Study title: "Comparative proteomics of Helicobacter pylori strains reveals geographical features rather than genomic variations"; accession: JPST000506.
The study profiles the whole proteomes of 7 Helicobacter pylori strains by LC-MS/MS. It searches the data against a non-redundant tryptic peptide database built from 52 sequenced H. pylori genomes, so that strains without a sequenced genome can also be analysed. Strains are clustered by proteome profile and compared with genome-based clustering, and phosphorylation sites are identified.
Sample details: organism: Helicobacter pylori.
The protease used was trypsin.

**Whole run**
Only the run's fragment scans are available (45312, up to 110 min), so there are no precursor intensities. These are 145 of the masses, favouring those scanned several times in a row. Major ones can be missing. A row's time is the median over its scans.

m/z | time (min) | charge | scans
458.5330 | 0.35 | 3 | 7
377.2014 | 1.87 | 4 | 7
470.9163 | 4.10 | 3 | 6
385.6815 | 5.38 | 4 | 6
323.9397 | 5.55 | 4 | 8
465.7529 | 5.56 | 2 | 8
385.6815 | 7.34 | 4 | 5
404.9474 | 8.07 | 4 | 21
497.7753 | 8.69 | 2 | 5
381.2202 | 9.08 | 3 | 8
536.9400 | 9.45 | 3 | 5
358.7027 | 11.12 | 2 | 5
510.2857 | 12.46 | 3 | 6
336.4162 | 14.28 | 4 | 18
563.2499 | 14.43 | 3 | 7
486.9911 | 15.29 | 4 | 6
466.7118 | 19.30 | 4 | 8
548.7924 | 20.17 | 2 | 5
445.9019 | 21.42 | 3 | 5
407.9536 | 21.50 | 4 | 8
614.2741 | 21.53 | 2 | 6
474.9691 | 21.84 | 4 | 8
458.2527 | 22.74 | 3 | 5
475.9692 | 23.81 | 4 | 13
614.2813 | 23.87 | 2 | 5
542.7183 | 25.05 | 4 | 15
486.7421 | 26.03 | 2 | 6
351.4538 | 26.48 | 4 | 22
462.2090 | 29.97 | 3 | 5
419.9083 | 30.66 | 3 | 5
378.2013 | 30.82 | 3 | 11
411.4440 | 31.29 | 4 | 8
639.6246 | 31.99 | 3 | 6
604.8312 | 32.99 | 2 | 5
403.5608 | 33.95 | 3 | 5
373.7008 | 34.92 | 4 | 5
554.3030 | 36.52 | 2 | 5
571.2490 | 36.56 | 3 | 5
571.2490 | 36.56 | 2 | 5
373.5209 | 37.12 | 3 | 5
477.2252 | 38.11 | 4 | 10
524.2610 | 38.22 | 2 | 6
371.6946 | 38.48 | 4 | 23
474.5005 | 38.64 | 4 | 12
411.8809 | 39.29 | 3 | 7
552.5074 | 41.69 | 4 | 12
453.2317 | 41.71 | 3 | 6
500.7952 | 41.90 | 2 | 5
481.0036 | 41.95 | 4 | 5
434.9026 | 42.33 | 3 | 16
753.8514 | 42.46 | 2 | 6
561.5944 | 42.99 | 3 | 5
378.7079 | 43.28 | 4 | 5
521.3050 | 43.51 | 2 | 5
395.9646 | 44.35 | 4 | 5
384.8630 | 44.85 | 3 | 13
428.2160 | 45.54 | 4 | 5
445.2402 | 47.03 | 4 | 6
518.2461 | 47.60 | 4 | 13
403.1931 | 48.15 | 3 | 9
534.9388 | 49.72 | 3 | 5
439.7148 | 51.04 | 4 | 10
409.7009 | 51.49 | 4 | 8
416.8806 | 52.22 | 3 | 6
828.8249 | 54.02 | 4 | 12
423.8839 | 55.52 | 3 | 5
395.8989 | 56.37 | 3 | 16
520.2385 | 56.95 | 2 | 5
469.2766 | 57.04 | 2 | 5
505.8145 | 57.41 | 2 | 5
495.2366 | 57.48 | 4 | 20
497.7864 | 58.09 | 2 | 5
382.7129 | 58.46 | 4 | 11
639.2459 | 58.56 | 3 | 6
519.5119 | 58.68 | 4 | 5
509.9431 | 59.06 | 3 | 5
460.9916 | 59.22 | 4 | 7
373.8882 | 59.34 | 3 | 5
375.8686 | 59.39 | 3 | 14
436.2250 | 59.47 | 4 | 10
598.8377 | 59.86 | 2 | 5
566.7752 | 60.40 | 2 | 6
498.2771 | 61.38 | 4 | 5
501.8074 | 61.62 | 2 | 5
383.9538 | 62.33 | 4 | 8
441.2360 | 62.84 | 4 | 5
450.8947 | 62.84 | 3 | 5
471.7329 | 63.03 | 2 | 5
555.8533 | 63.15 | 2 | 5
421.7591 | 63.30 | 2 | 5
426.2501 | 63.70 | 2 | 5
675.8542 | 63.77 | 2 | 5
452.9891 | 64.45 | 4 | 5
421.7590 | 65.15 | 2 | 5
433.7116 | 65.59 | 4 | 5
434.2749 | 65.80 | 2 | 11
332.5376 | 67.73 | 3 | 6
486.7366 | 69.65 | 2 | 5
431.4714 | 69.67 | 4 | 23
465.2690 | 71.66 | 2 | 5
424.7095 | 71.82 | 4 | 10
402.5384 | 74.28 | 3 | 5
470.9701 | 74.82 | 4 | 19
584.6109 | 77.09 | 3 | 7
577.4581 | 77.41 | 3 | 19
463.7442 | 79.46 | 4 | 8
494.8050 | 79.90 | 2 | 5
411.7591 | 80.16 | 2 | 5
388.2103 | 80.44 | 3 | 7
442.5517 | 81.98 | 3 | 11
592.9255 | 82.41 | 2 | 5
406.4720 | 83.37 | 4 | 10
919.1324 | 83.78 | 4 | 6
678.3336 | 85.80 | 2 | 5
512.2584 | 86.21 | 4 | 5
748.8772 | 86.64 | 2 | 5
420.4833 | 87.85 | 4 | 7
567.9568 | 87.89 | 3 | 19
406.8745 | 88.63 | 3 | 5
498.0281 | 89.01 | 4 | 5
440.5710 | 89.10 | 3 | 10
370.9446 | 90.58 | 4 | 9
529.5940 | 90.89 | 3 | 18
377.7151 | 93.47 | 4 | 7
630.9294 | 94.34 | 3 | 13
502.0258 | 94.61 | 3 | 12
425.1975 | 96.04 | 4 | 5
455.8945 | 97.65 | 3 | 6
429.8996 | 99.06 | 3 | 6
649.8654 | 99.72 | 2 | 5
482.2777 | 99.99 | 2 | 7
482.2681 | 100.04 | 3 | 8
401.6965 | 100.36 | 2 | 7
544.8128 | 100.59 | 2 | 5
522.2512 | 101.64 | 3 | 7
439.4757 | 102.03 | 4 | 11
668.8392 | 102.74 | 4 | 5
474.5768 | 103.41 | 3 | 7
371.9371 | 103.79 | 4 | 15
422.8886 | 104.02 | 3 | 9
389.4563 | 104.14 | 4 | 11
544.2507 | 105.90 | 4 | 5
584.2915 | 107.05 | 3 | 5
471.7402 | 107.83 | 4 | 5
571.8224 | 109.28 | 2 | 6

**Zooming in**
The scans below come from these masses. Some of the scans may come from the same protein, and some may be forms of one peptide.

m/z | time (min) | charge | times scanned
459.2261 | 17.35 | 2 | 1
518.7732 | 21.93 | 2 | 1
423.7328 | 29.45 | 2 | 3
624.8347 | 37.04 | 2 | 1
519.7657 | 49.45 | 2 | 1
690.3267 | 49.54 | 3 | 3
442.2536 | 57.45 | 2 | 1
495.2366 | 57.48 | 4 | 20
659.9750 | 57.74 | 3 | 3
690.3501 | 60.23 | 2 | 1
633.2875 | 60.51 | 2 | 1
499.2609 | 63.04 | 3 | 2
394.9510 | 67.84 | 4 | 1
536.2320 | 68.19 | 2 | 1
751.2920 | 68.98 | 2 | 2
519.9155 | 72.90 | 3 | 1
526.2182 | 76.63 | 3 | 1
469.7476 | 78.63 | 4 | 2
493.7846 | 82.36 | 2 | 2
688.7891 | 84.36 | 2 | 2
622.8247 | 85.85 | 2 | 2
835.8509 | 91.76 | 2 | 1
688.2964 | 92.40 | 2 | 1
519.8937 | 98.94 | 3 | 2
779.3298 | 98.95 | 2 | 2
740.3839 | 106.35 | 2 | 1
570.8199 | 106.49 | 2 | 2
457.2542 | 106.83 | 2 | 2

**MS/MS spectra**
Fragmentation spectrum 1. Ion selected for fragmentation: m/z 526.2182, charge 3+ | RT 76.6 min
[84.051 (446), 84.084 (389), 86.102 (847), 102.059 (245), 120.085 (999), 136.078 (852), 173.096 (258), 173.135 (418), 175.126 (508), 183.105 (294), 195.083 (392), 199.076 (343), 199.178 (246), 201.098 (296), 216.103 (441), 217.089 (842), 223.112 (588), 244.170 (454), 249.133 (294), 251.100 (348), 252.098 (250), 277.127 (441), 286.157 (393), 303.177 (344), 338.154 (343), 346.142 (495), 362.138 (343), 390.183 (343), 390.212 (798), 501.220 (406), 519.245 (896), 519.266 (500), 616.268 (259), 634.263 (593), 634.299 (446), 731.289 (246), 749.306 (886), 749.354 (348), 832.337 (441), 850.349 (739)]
Rank 1: EAFESYTDDESQR (very likely)
Protein: a variant or close relative of DUF262 domain-containing protein (F7218_07475, A0A7K1P1V9)
Interpreted peaks:
519.245	y4
749.306	y6
136.078	imm. Y
390.212	y3
850.349	y7
832.337	y7-H2O
303.177	y2
616.268	y5-H2O
731.289	y6-H2O

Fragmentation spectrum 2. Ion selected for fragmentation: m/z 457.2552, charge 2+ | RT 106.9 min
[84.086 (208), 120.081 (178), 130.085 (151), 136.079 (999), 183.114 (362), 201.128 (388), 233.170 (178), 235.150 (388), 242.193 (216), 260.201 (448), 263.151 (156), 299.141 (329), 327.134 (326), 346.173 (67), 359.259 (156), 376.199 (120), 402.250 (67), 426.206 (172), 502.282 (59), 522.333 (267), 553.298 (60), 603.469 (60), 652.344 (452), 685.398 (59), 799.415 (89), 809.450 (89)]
Rank 1: EVYYVLK (near certain)
Protein: a variant or close relative of DUF262 domain-containing protein (F7218_07475, A0A7K1P1V9)
Interpreted peaks:
260.201	y2
522.333	y4
359.259	y3
130.085	y1-NH3
685.398	y5

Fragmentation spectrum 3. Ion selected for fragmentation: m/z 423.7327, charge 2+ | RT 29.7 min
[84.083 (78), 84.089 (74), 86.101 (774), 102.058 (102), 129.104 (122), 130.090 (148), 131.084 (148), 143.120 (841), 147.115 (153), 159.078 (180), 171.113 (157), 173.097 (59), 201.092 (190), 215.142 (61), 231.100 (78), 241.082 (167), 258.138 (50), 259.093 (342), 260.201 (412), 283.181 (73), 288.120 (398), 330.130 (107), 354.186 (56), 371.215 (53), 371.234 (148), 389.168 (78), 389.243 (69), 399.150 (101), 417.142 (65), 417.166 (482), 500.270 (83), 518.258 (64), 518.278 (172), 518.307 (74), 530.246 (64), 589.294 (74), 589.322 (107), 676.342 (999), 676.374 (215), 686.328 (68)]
Rank 1: GLSAEEIK (near certain)
Protein: DUF1104 domain-containing protein (HG562_03345, A0A377RZQ2)
Interpreted peaks:
676.342	y6
143.120	a2
417.166	int SAEE
260.201	y2
288.120	int SAE
259.093	int EE
159.078	int SA
518.278	y4
241.082	int EE-H2O
171.113	b2
147.115	y1
371.234	y3-H2O
129.104	y1-H2O
330.130	int AEE
589.322	y5
500.270	y4-H2O
231.100	int EE-CO
389.243	y3

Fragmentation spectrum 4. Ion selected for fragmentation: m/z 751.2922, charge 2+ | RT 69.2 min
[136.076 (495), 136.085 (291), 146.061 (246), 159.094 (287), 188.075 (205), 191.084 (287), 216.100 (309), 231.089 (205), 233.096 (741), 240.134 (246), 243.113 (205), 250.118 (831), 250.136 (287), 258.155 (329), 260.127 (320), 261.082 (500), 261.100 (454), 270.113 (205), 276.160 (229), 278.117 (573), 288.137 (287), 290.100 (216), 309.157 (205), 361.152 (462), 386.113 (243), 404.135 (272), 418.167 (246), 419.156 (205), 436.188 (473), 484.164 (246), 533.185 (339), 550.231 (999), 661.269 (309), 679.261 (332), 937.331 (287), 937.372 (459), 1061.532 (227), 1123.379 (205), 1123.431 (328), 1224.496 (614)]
Rank 1: NYTWEEENC[+57.0215]EK (near certain)
Protein: DUF262 domain-containing protein (F7218_07475, A0A7K1P1V9)
Interpreted peaks:
550.231	y4
250.118	a2
1224.496	y9
278.117	b2
136.076	imm. Y
436.188	y3
361.152	b3-H2O
937.372	y7
679.261	y5
1123.431	y8
661.269	y5-H2O
159.094	imm. W
288.137	int TW
276.160	y2
419.156	y3-NH3

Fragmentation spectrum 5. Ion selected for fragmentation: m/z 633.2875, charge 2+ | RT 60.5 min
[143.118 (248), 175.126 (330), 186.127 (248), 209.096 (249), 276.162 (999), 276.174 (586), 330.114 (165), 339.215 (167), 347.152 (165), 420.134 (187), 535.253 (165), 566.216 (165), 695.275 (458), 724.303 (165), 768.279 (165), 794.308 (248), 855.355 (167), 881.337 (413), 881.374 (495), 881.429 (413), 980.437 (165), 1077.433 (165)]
Rank 1: GLDVSVC[+57.0215]SGDTR (very likely)
Protein: DUF1104 domain-containing protein (HG562_03345, A0A377RZQ2) (or a close relative)
Interpreted peaks:
276.162	y2
881.374	y8
695.275	y6
143.118	a2
535.253	y5
980.437	y9

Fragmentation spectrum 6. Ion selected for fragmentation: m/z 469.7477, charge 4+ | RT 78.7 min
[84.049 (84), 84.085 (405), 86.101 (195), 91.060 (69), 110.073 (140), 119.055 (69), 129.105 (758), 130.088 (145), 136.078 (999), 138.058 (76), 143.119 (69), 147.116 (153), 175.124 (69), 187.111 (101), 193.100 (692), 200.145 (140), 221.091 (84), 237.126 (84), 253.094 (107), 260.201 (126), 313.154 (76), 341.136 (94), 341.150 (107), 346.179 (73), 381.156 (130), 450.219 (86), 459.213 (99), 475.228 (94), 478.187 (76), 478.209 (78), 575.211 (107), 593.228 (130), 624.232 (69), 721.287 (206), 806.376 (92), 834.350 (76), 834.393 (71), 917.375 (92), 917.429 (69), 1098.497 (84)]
Rank 1: GYVAKPGGEHDAGLTYIK (toss-up)
Protein: Formamidase (amiF, Q9ZJY8), if the peptide is right
Interpreted peaks:
136.078	imm. Y
193.100	a2
130.088	y1-NH3
110.073	imm. H
593.228	int PGGEHD
260.201	y2
221.091	b2

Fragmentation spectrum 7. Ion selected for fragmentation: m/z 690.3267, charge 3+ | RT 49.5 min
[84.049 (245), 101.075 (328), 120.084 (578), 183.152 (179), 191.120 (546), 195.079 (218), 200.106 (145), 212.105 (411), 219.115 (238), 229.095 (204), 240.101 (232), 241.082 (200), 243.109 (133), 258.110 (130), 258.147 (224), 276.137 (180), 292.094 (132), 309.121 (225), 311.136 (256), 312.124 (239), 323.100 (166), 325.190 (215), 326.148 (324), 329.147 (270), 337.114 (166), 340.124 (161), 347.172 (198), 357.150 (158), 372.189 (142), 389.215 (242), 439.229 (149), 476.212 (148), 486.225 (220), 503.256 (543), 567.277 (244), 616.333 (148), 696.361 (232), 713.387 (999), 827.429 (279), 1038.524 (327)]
Rank 1: AFQEAQQNNPNNPINNQK (near certain)
Protein: a variant or close relative of 3-dehydroquinate dehydratase (aroQ, Q48255)
Interpreted peaks:
713.387	y6
191.120	a2
503.256	y4
1038.524	y9
827.429	y7
329.147	int QEA
311.136	int QEA-H2O
389.215	y3
219.115	b2
696.361	y6-NH3
258.147	y2-NH3
486.225	y4-NH3
347.172	b3
357.150	int QNN
439.229	int NNPI
476.212	b4
616.333	y5
372.189	y3-NH3
243.109	int QN

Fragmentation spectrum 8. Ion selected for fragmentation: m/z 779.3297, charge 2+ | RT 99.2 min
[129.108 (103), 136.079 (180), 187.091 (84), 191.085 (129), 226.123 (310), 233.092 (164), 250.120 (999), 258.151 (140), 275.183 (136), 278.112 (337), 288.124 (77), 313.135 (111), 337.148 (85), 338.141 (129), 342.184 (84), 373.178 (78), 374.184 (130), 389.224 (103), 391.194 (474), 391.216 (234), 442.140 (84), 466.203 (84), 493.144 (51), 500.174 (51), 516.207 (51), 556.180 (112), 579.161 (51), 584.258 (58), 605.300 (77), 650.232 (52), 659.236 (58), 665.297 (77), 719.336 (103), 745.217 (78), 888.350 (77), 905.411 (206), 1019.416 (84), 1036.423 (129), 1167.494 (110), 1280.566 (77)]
Rank 1: NYLMMGENSENQK (near certain)
Protein: a variant or close relative of DUF262 domain-containing protein (F7218_07475, A0A7K1P1V9)
Interpreted peaks:
250.120	a2
391.194	b3
278.112	b2
905.411	y8
1036.423	y9
1167.494	y10
719.336	y6
1019.416	y9-NH3
605.300	y5
1280.566	y11

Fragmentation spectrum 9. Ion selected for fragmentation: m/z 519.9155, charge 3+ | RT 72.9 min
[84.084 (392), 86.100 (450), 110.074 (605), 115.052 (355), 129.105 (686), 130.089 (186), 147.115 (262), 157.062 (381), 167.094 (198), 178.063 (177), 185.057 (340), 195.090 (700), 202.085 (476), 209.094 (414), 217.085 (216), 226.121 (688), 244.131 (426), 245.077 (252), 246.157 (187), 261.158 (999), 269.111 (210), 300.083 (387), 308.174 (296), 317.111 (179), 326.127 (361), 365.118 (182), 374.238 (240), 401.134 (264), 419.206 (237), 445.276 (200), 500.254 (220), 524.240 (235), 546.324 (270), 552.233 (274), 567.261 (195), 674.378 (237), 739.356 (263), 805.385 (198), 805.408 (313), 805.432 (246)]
Rank 1: SNDELGHMQTAINK (near certain)
Protein: Methyl-accepting chemotaxis protein (EC547_07310, A0AB37UXN8)
Interpreted peaks:
261.158	y2
202.085	b2
244.131	y2-NH3
300.083	b3-NH3
326.127	int GHM
185.057	b2-NH3
308.174	int LGH
546.324	y5
147.115	y1
805.432	y7
374.238	y3
674.378	y6
500.254	y9(2+)
445.276	y4
130.089	y1-NH3
317.111	b3

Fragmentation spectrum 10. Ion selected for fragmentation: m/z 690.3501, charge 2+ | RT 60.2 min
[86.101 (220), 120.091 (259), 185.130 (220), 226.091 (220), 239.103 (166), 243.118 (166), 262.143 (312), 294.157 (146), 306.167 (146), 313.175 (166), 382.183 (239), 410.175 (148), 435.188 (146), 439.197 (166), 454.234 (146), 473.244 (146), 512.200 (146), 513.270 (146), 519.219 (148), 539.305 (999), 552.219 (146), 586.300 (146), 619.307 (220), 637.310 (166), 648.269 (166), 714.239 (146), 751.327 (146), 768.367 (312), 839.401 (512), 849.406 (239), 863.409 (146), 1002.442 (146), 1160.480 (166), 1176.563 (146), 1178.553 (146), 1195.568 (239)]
Rank 1: AIENLANDHNIR (very likely)
Protein: Transcription termination/antitermination protein NusG (nusG, P55976)
Interpreted peaks:
539.305	y4
839.401	y7
768.367	y6
1195.568	y10
185.130	b2
637.310	y5-NH3
751.327	y6-NH3
1178.553	y10-NH3

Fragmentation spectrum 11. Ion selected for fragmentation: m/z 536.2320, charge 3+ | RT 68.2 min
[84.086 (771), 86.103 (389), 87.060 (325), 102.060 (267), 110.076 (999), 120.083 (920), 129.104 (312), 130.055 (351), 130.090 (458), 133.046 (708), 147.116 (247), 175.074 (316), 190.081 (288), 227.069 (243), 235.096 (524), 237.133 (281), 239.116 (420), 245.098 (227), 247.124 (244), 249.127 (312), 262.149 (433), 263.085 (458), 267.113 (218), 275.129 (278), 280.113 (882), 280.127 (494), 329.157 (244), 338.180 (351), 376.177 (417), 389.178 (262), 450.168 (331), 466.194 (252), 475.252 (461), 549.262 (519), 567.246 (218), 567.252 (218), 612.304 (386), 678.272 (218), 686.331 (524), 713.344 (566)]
Rank 1: C[+57.0215]FEDDNITHVNDK (very likely)
Protein: Ribosome-binding ATPase YchF (ychF, A0AAE7P4H9)
Interpreted peaks:
120.083	imm. F
280.113	a2
713.344	y6
475.252	y4
376.177	y3
612.304	y5
338.180	int THV

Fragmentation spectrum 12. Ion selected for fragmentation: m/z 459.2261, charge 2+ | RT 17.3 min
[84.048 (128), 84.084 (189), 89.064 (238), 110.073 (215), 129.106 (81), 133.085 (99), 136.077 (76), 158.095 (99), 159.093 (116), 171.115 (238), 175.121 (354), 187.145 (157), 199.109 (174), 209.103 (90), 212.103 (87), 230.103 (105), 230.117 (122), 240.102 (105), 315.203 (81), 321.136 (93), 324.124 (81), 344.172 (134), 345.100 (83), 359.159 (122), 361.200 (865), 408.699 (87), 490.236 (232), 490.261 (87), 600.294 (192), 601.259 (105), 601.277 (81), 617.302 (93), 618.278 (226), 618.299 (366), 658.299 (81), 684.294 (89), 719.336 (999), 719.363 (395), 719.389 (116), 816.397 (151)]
Rank 1: TPTQEWR (near certain)
Protein: DUF262 domain-containing protein (F7218_07475, A0A7K1P1V9)
Interpreted peaks:
719.336	y5
361.200	y2
618.299	y4
175.121	y1
171.115	a2
490.236	y3
600.294	y4-H2O
199.109	b2
816.397	y6
344.172	y2-NH3
159.093	imm. W
158.095	y1-NH3
408.699	y6(2+)
601.277	y4-NH3

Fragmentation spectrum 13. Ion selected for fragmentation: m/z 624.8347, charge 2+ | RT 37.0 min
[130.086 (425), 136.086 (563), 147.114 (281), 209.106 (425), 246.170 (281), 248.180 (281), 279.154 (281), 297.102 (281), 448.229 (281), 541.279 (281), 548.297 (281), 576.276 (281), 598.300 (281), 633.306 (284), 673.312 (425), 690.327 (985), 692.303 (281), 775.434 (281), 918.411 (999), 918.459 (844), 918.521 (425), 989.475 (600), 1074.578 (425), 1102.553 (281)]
Rank 1: RYQQGGIDALK (near certain)
Protein: Helix-turn-helix domain-containing protein (DB721_00995, A0A1W0VM24)
Interpreted peaks:
690.327	b6
989.475	b9
130.086	y1-NH3
673.312	b6-NH3
633.306	b5
147.114	y1
448.229	b3
1102.553	b10

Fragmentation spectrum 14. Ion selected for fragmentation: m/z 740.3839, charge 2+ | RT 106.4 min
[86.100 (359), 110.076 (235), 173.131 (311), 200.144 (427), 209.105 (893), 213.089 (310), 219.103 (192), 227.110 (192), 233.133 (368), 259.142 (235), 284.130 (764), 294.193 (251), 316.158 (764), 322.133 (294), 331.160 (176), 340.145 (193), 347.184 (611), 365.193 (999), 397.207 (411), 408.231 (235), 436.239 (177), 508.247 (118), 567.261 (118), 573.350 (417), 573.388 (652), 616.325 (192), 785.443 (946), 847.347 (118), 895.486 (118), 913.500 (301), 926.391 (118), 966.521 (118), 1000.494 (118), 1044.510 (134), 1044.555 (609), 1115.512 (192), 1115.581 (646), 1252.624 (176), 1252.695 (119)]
Rank 1: NIHAMQPDAIITR (very likely)
Protein: Aspartate carbamoyltransferase catalytic subunit (pyrB, Q9ZM81)
Interpreted peaks:
365.193	b3
785.443	y7
1115.581	y10
347.184	b3-H2O
1044.555	y9
397.207	int PDAI
913.500	y8
259.142	y2-NH3
408.231	a4
436.239	b4
1252.624	y11
567.261	b5
895.486	y8-H2O

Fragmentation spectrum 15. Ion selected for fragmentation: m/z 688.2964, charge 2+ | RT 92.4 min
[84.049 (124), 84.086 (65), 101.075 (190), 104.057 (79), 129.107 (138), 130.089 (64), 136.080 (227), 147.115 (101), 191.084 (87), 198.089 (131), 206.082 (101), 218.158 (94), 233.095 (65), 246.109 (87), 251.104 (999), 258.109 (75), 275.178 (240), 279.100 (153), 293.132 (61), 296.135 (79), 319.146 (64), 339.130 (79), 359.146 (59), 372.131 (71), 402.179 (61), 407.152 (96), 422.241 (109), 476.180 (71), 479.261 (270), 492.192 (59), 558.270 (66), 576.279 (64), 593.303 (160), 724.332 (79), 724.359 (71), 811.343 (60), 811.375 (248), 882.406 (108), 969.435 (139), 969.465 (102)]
Rank 1: DYQSASMNGFGAK (near certain)
Protein: Hop family outer membrane protein HopF (hopF, A0ABD7CBK3)
Interpreted peaks:
251.104	a2
479.261	y5
811.375	y8
593.303	y6
279.100	b2
969.435	y10
422.241	y4
882.406	y9
147.115	y1
407.152	b3
246.109	int SAS
724.332	y7
476.180	b4-H2O
576.279	y6-NH3

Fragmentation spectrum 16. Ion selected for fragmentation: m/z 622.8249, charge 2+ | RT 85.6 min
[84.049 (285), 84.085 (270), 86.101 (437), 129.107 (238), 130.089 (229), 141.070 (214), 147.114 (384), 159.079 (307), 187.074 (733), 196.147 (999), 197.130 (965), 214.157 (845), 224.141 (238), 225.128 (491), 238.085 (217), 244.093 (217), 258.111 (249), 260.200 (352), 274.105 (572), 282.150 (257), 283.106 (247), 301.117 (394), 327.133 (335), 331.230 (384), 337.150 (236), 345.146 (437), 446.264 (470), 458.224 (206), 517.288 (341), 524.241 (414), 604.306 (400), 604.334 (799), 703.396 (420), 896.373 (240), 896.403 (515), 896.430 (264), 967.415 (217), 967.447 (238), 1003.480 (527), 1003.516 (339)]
Rank 1: QLGENVSADALK (near certain)
Protein: a variant or close relative of DUF262 domain-containing protein (F7218_07475, A0A7K1P1V9)
Interpreted peaks:
214.157	a2
604.334	y6
187.074	int GE
274.105	int SAD
896.403	b9-H2O
225.128	b2-NH3
446.264	y4
703.396	y7
524.241	b5-H2O
301.117	int GEN
147.114	y1
331.230	y3
260.200	y2
517.288	y5
1003.516	y10
159.079	int SA
282.150	b3-NH3
258.111	int ADA
283.106	int GEN-H2O
224.141	b2-H2O
967.447	b10-H2O
130.089	y1-NH3
244.093	int EN

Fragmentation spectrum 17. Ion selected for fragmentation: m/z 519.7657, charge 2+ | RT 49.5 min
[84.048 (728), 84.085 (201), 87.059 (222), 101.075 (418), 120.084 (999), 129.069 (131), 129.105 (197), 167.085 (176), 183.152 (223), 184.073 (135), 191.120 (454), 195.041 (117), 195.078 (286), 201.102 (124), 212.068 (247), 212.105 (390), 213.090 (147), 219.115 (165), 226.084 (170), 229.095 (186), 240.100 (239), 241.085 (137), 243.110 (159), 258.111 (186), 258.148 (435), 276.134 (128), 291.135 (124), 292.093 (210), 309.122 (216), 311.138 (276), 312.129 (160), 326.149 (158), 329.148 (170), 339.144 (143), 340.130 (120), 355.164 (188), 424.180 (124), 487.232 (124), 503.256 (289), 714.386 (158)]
Rank 1: PNNPINNQK (toss-up)
Protein: 3-dehydroquinate dehydratase (aroQ, Q48255), if the peptide is right
Interpreted peaks:
258.148	y2-NH3
212.105	b2
503.256	y4
195.078	b2-NH3
309.122	b3-NH3
326.149	b3

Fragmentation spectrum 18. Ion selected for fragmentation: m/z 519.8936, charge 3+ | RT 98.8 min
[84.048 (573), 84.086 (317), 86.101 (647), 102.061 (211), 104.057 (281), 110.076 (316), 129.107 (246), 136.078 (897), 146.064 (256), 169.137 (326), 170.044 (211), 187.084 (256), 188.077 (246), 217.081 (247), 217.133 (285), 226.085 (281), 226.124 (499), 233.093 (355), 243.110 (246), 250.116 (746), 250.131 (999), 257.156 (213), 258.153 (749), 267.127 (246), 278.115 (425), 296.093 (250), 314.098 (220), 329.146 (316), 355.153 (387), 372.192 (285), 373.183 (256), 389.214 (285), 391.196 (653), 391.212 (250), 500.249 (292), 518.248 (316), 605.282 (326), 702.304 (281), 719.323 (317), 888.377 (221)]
Same neutral mass as scan 8, at another charge and at about the same time. Shared peaks include that scan's b2, b3 and y6.
Rank 1: NYLMMGENSENQK (near certain)
Protein: a variant or close relative of DUF262 domain-containing protein (F7218_07475, A0A7K1P1V9)
Interpreted peaks:
136.078	imm. Y
250.116	a2
391.196	b3
278.115	b2
605.282	y5
719.323	y6
518.248	y4
500.249	y4-H2O
372.192	y3-NH3
389.214	y3
702.304	y6-NH3
373.183	b3-H2O
888.377	y8-NH3
257.156	y2-H2O

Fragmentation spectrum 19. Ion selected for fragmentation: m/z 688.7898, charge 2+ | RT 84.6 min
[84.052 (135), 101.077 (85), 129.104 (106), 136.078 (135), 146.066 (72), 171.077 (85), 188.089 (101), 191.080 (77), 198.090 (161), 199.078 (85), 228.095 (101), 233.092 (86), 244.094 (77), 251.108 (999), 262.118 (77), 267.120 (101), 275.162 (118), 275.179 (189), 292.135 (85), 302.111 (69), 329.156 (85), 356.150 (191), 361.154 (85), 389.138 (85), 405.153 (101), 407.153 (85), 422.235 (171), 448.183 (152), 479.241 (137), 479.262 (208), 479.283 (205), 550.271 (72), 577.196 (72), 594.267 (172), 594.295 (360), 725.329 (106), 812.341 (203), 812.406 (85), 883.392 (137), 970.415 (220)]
Relative to scan 15, the neutral mass is about 0.99 Da heavier. Shared peaks include scan 15's b3, y4 and y5. Moved by the same mass: that scan's y6 to 594.295, y7 to 725.329, y9 to 883.392, y10 to 970.415.
Rank 1: DYQSASMN[+0.9840]GFGAK (near certain)
Protein: Hop family outer membrane protein HopF (hopF, A0ABD7CBK3)
Interpreted peaks:
251.108	a2
594.295	y6
970.415	y10
479.262	y5
812.341	y8
422.235	y4
883.392	y9
136.078	imm. Y
725.329	y7
407.153	b3
389.138	b3-H2O
262.118	int GFG

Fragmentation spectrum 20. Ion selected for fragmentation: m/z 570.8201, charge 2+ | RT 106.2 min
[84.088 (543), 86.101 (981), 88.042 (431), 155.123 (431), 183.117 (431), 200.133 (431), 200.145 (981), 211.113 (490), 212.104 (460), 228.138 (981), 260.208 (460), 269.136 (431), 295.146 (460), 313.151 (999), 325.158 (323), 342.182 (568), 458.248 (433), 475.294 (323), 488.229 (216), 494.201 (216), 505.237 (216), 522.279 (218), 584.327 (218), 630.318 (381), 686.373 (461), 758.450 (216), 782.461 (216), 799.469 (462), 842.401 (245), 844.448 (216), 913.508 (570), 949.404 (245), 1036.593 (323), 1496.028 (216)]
Rank 1: NLNINPNTLK (very likely)
Protein: tRNA pseudouridine synthase D (truD, A0AAE7TR42)
Interpreted peaks:
313.151	int PNT
200.145	a2
228.138	b2
913.508	y8
342.182	b3
211.113	b2-NH3
799.469	y7
686.373	y6
325.158	b3-NH3
475.294	y4
782.461	y7-NH3

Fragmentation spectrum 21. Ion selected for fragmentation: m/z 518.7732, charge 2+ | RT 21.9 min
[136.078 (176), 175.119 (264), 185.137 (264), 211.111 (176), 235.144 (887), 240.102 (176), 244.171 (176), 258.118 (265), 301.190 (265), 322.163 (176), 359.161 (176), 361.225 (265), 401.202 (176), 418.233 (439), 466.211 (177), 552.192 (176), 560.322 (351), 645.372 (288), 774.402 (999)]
Rank 1: VYEQVGSVR (near certain)
Protein: Methyl-accepting chemotaxis protein (EC547_07310, A0AB37UXN8)
Interpreted peaks:
774.402	y7
235.144	a2
418.233	y4
645.372	y6
361.225	y3
175.119	y1
136.078	imm. Y

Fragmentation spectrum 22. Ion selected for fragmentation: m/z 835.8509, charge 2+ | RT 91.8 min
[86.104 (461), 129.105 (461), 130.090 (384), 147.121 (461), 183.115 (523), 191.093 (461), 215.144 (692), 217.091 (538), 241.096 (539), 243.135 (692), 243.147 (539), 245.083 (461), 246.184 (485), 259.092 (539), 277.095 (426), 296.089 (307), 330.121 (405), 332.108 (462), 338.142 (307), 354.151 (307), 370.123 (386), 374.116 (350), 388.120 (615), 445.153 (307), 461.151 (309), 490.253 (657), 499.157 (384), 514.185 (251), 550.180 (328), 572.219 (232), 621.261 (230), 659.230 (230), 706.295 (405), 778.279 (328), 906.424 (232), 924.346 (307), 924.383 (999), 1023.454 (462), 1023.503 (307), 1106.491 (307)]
Rank 1: LEEEM[+15.9949]VSMSEDEVK (very likely)
Protein: Ribosome-binding ATPase YchF (ychF, A0AAE7P4H9)
Interpreted peaks:
924.383	y8
243.135	b2
490.253	y4
246.184	y2
332.108	int SED
1023.454	y9
706.295	y12-NH3(2+)
461.151	int SEDE

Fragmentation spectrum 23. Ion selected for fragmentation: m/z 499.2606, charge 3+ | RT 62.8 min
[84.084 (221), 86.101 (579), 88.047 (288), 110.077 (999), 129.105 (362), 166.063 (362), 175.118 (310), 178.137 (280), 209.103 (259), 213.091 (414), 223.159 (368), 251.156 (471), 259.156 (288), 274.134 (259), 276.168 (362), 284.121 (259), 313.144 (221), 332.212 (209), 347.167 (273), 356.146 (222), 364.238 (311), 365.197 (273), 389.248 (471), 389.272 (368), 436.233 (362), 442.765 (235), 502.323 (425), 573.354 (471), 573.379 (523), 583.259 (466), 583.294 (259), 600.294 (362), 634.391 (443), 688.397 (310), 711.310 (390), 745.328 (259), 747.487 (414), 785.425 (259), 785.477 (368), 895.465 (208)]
Relative to scan 14, the neutral mass is about 16.01 Da heavier. The peaks in common include that scan's b3 and b4. Moved by the same mass: scan 14's b5 to 583.259.
Rank 1: NIHAM[+15.9949]QPDAIITR (very likely); NIHSMQPDAIITR (long shot)
The fragments do not clearly separate these candidates.
Protein: Aspartate carbamoyltransferase catalytic subunit (pyrB, Q9ZM81)
Interpreted peaks (first sequence):
573.379	y5
389.248	y3
583.259	b5
711.310	b6
276.168	y2
436.233	b4
175.118	y1
688.397	y6
347.167	b6-H2O(2+)
365.197	b3
284.121	int PDA

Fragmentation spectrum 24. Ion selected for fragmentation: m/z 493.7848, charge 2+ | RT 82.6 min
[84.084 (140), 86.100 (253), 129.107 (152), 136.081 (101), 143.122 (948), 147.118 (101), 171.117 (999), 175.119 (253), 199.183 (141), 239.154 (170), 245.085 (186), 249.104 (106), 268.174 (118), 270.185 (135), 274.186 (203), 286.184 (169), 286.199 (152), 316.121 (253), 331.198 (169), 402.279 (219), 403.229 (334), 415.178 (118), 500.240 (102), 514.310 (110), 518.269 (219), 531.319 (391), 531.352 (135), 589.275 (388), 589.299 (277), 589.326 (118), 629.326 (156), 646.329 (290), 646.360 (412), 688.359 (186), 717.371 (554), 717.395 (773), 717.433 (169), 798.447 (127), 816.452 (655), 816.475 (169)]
Rank 1: AVVADEVRK (near certain)
Protein: Methyl-accepting chemotaxis protein (EC547_07310, A0AB37UXN8)
Interpreted peaks:
717.395	y6
816.452	y7
646.360	y5
531.319	y4
402.279	y3
286.184	y2-NH3
629.326	y5-NH3
270.185	b3
798.447	y7-H2O

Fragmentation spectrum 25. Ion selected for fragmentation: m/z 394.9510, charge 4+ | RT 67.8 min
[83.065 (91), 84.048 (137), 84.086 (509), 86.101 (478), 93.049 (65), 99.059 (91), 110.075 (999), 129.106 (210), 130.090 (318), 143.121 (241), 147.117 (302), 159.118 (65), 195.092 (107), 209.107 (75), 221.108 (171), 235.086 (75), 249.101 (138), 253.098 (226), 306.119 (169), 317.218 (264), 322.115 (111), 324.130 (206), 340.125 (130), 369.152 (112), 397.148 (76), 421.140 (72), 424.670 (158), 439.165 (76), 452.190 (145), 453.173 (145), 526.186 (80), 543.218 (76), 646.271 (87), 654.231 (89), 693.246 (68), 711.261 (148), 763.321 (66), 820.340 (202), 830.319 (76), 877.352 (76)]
Rank 1: ASVC[+57.0215]VDESLLENIK (toss-up)
Protein: Translational regulator CsrA (csrA, O25983), if the peptide is right
Interpreted peaks:
830.319	b8-H2O

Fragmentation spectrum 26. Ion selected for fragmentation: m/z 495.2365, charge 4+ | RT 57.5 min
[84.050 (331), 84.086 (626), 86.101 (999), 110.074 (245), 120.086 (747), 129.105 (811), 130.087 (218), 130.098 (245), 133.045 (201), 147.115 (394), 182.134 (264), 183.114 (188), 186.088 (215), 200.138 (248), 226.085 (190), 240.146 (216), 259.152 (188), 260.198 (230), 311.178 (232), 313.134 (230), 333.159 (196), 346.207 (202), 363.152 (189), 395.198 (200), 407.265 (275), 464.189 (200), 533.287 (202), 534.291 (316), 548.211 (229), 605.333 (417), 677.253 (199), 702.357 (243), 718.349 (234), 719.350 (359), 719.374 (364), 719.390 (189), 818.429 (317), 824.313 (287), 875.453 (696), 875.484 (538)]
Rank 1: KAEQNC[+57.0215]QENHGQFFIK (very likely)
Protein: DUF874 family protein (HK440_01520, A0AAE7AQD1)
Interpreted peaks:
147.115	y1
407.265	y3
200.138	b2
110.074	imm. H
260.198	y2
130.087	y1-NH3
183.114	b2-NH3

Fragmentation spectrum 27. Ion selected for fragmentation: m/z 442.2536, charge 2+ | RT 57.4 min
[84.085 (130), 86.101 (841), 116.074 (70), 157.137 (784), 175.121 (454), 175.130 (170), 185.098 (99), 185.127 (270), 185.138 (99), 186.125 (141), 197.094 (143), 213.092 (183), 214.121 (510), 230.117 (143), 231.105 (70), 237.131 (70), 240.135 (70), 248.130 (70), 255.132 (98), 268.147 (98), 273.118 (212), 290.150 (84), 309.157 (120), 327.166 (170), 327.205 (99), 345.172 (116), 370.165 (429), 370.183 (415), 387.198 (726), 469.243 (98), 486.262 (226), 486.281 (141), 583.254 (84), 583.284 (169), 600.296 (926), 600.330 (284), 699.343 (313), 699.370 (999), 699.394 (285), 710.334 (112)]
Rank 1: AIVNVPDR (near certain)
Protein: Ribosome-binding ATPase YchF (ychF, A0AAE7P4H9)
Interpreted peaks:
699.370	y6
387.198	y3
175.121	y1
185.127	b2
486.262	y4
273.118	y2-NH3
583.284	y5-NH3
469.243	y4-NH3
290.150	y2

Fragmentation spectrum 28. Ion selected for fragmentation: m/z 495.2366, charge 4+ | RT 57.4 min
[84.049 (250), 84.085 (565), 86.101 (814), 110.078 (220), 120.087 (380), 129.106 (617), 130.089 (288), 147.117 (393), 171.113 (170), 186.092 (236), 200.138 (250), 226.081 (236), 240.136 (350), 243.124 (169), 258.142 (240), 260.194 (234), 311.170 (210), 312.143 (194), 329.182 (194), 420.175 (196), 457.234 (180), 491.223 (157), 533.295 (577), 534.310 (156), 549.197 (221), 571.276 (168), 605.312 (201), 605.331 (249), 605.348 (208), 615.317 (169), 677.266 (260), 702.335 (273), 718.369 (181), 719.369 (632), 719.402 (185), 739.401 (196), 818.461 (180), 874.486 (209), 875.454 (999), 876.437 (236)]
Rank 1: KAEQNC[+57.0215]QENHGQFFIK (very likely)
Protein: DUF874 family protein (HK440_01520, A0AAE7AQD1)
Interpreted peaks:
200.138	b2
260.194	y2
311.170	b3-H2O
739.401	y6
329.182	b3
457.234	b4
571.276	b5

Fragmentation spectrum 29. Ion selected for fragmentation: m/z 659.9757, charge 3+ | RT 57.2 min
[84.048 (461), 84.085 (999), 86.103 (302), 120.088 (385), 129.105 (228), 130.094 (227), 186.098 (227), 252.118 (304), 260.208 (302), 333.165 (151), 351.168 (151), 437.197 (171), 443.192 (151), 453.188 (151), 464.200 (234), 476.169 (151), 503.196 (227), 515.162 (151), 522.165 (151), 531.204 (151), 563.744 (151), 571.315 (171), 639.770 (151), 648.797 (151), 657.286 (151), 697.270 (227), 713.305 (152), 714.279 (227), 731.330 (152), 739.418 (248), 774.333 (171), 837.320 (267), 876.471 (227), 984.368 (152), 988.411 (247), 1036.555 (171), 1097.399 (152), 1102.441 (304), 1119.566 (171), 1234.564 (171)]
Rank 1: KAEQNC[+57.0215]QENHGQFFIK (very likely)
Protein: DUF874 family protein (HK440_01520, A0AAE7AQD1)
Interpreted peaks:
1102.441	b9
739.418	y6
988.411	b8
714.279	b6-NH3
876.471	y7
1119.566	y9
713.305	b6-H2O
639.770	b11-H2O(2+)

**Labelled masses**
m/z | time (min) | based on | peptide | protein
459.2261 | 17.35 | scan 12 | TPTQEWR | DUF262 domain-containing protein (A0A7K1P1V9)
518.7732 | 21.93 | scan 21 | VYEQVGSVR | Methyl-accepting chemotaxis protein (A0AB37UXN8)
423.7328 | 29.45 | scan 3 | GLSAEEIK | DUF1104 domain-containing protein (A0A377RZQ2)
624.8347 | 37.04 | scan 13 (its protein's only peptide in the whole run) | RYQQGGIDALK | Helix-turn-helix domain-containing protein (A0A1W0VM24) (rests on one peptide)
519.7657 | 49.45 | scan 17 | PNNPINNQK (only a guess) | aroQ, if the peptide is right
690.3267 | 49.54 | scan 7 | AFQEAQQNNPNNPINNQK | a variant or close relative of aroQ
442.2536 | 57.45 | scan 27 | AIVNVPDR | ychF
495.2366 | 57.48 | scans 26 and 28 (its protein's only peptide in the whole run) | KAEQNC[+57.0215]QENHGQFFIK | DUF874 family protein (A0AAE7AQD1) (rests on one peptide)
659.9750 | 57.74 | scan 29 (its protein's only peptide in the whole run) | KAEQNC[+57.0215]QENHGQFFIK | DUF874 family protein (A0AAE7AQD1) (rests on one peptide)
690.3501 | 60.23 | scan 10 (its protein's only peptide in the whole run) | AIENLANDHNIR | nusG (rests on one peptide)
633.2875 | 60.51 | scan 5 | GLDVSVC[+57.0215]SGDTR | DUF1104 domain-containing protein (A0A377RZQ2) (or a close relative)
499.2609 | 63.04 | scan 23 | NIHAM[+15.9949]QPDAIITR | pyrB
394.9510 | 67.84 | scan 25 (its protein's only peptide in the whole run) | ASVC[+57.0215]VDESLLENIK (uncertain) | csrA, if the peptide is right (rests on one peptide)
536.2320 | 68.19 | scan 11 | C[+57.0215]FEDDNITHVNDK | ychF
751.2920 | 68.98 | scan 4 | NYTWEEENC[+57.0215]EK | DUF262 domain-containing protein (A0A7K1P1V9)
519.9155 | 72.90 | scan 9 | SNDELGHMQTAINK | Methyl-accepting chemotaxis protein (A0AB37UXN8)
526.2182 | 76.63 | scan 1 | EAFESYTDDESQR | a variant or close relative of DUF262 domain-containing protein (A0A7K1P1V9)
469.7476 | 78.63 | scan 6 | GYVAKPGGEHDAGLTYIK (uncertain) | amiF, if the peptide is right
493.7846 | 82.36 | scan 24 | AVVADEVRK | Methyl-accepting chemotaxis protein (A0AB37UXN8)
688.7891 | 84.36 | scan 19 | DYQSASMN[+0.9840]GFGAK | hopF
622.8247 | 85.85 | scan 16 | QLGENVSADALK | a variant or close relative of DUF262 domain-containing protein (A0A7K1P1V9)
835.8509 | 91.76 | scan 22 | LEEEM[+15.9949]VSMSEDEVK | ychF
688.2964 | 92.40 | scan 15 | DYQSASMNGFGAK | hopF
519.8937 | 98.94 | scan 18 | NYLMMGENSENQK | a variant or close relative of DUF262 domain-containing protein (A0A7K1P1V9)
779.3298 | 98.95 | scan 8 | NYLMMGENSENQK | a variant or close relative of DUF262 domain-containing protein (A0A7K1P1V9)
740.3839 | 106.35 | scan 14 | NIHAMQPDAIITR | pyrB
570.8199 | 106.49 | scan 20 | NLNINPNTLK | truD
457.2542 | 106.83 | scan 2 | EVYYVLK | a variant or close relative of DUF262 domain-containing protein (A0A7K1P1V9)

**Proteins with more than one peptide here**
- Scans 1, 2, 4, 8, 12, 16 and 18: 6 peptides of DUF262 domain-containing protein (F7218_07475, A0A7K1P1V9) or of its close relatives.
- Scans 3 and 5: 2 peptides of DUF1104 domain-containing protein (HG562_03345, A0A377RZQ2). These scans cover residues 102-109 and 112-123 of its 140 residues. 1 of the peptides could also come from a close relative.
- Scans 9, 21 and 24: 3 peptides of Methyl-accepting chemotaxis protein (EC547_07310, A0AB37UXN8). These scans cover residues 293-301, 361-374 and 583-591 of its 675 residues.
- Scans 11, 22 and 27: 3 peptides of Ribosome-binding ATPase YchF (ychF, A0AAE7P4H9). These scans cover residues 43-50, 107-119 and 243-256 of its 366 residues.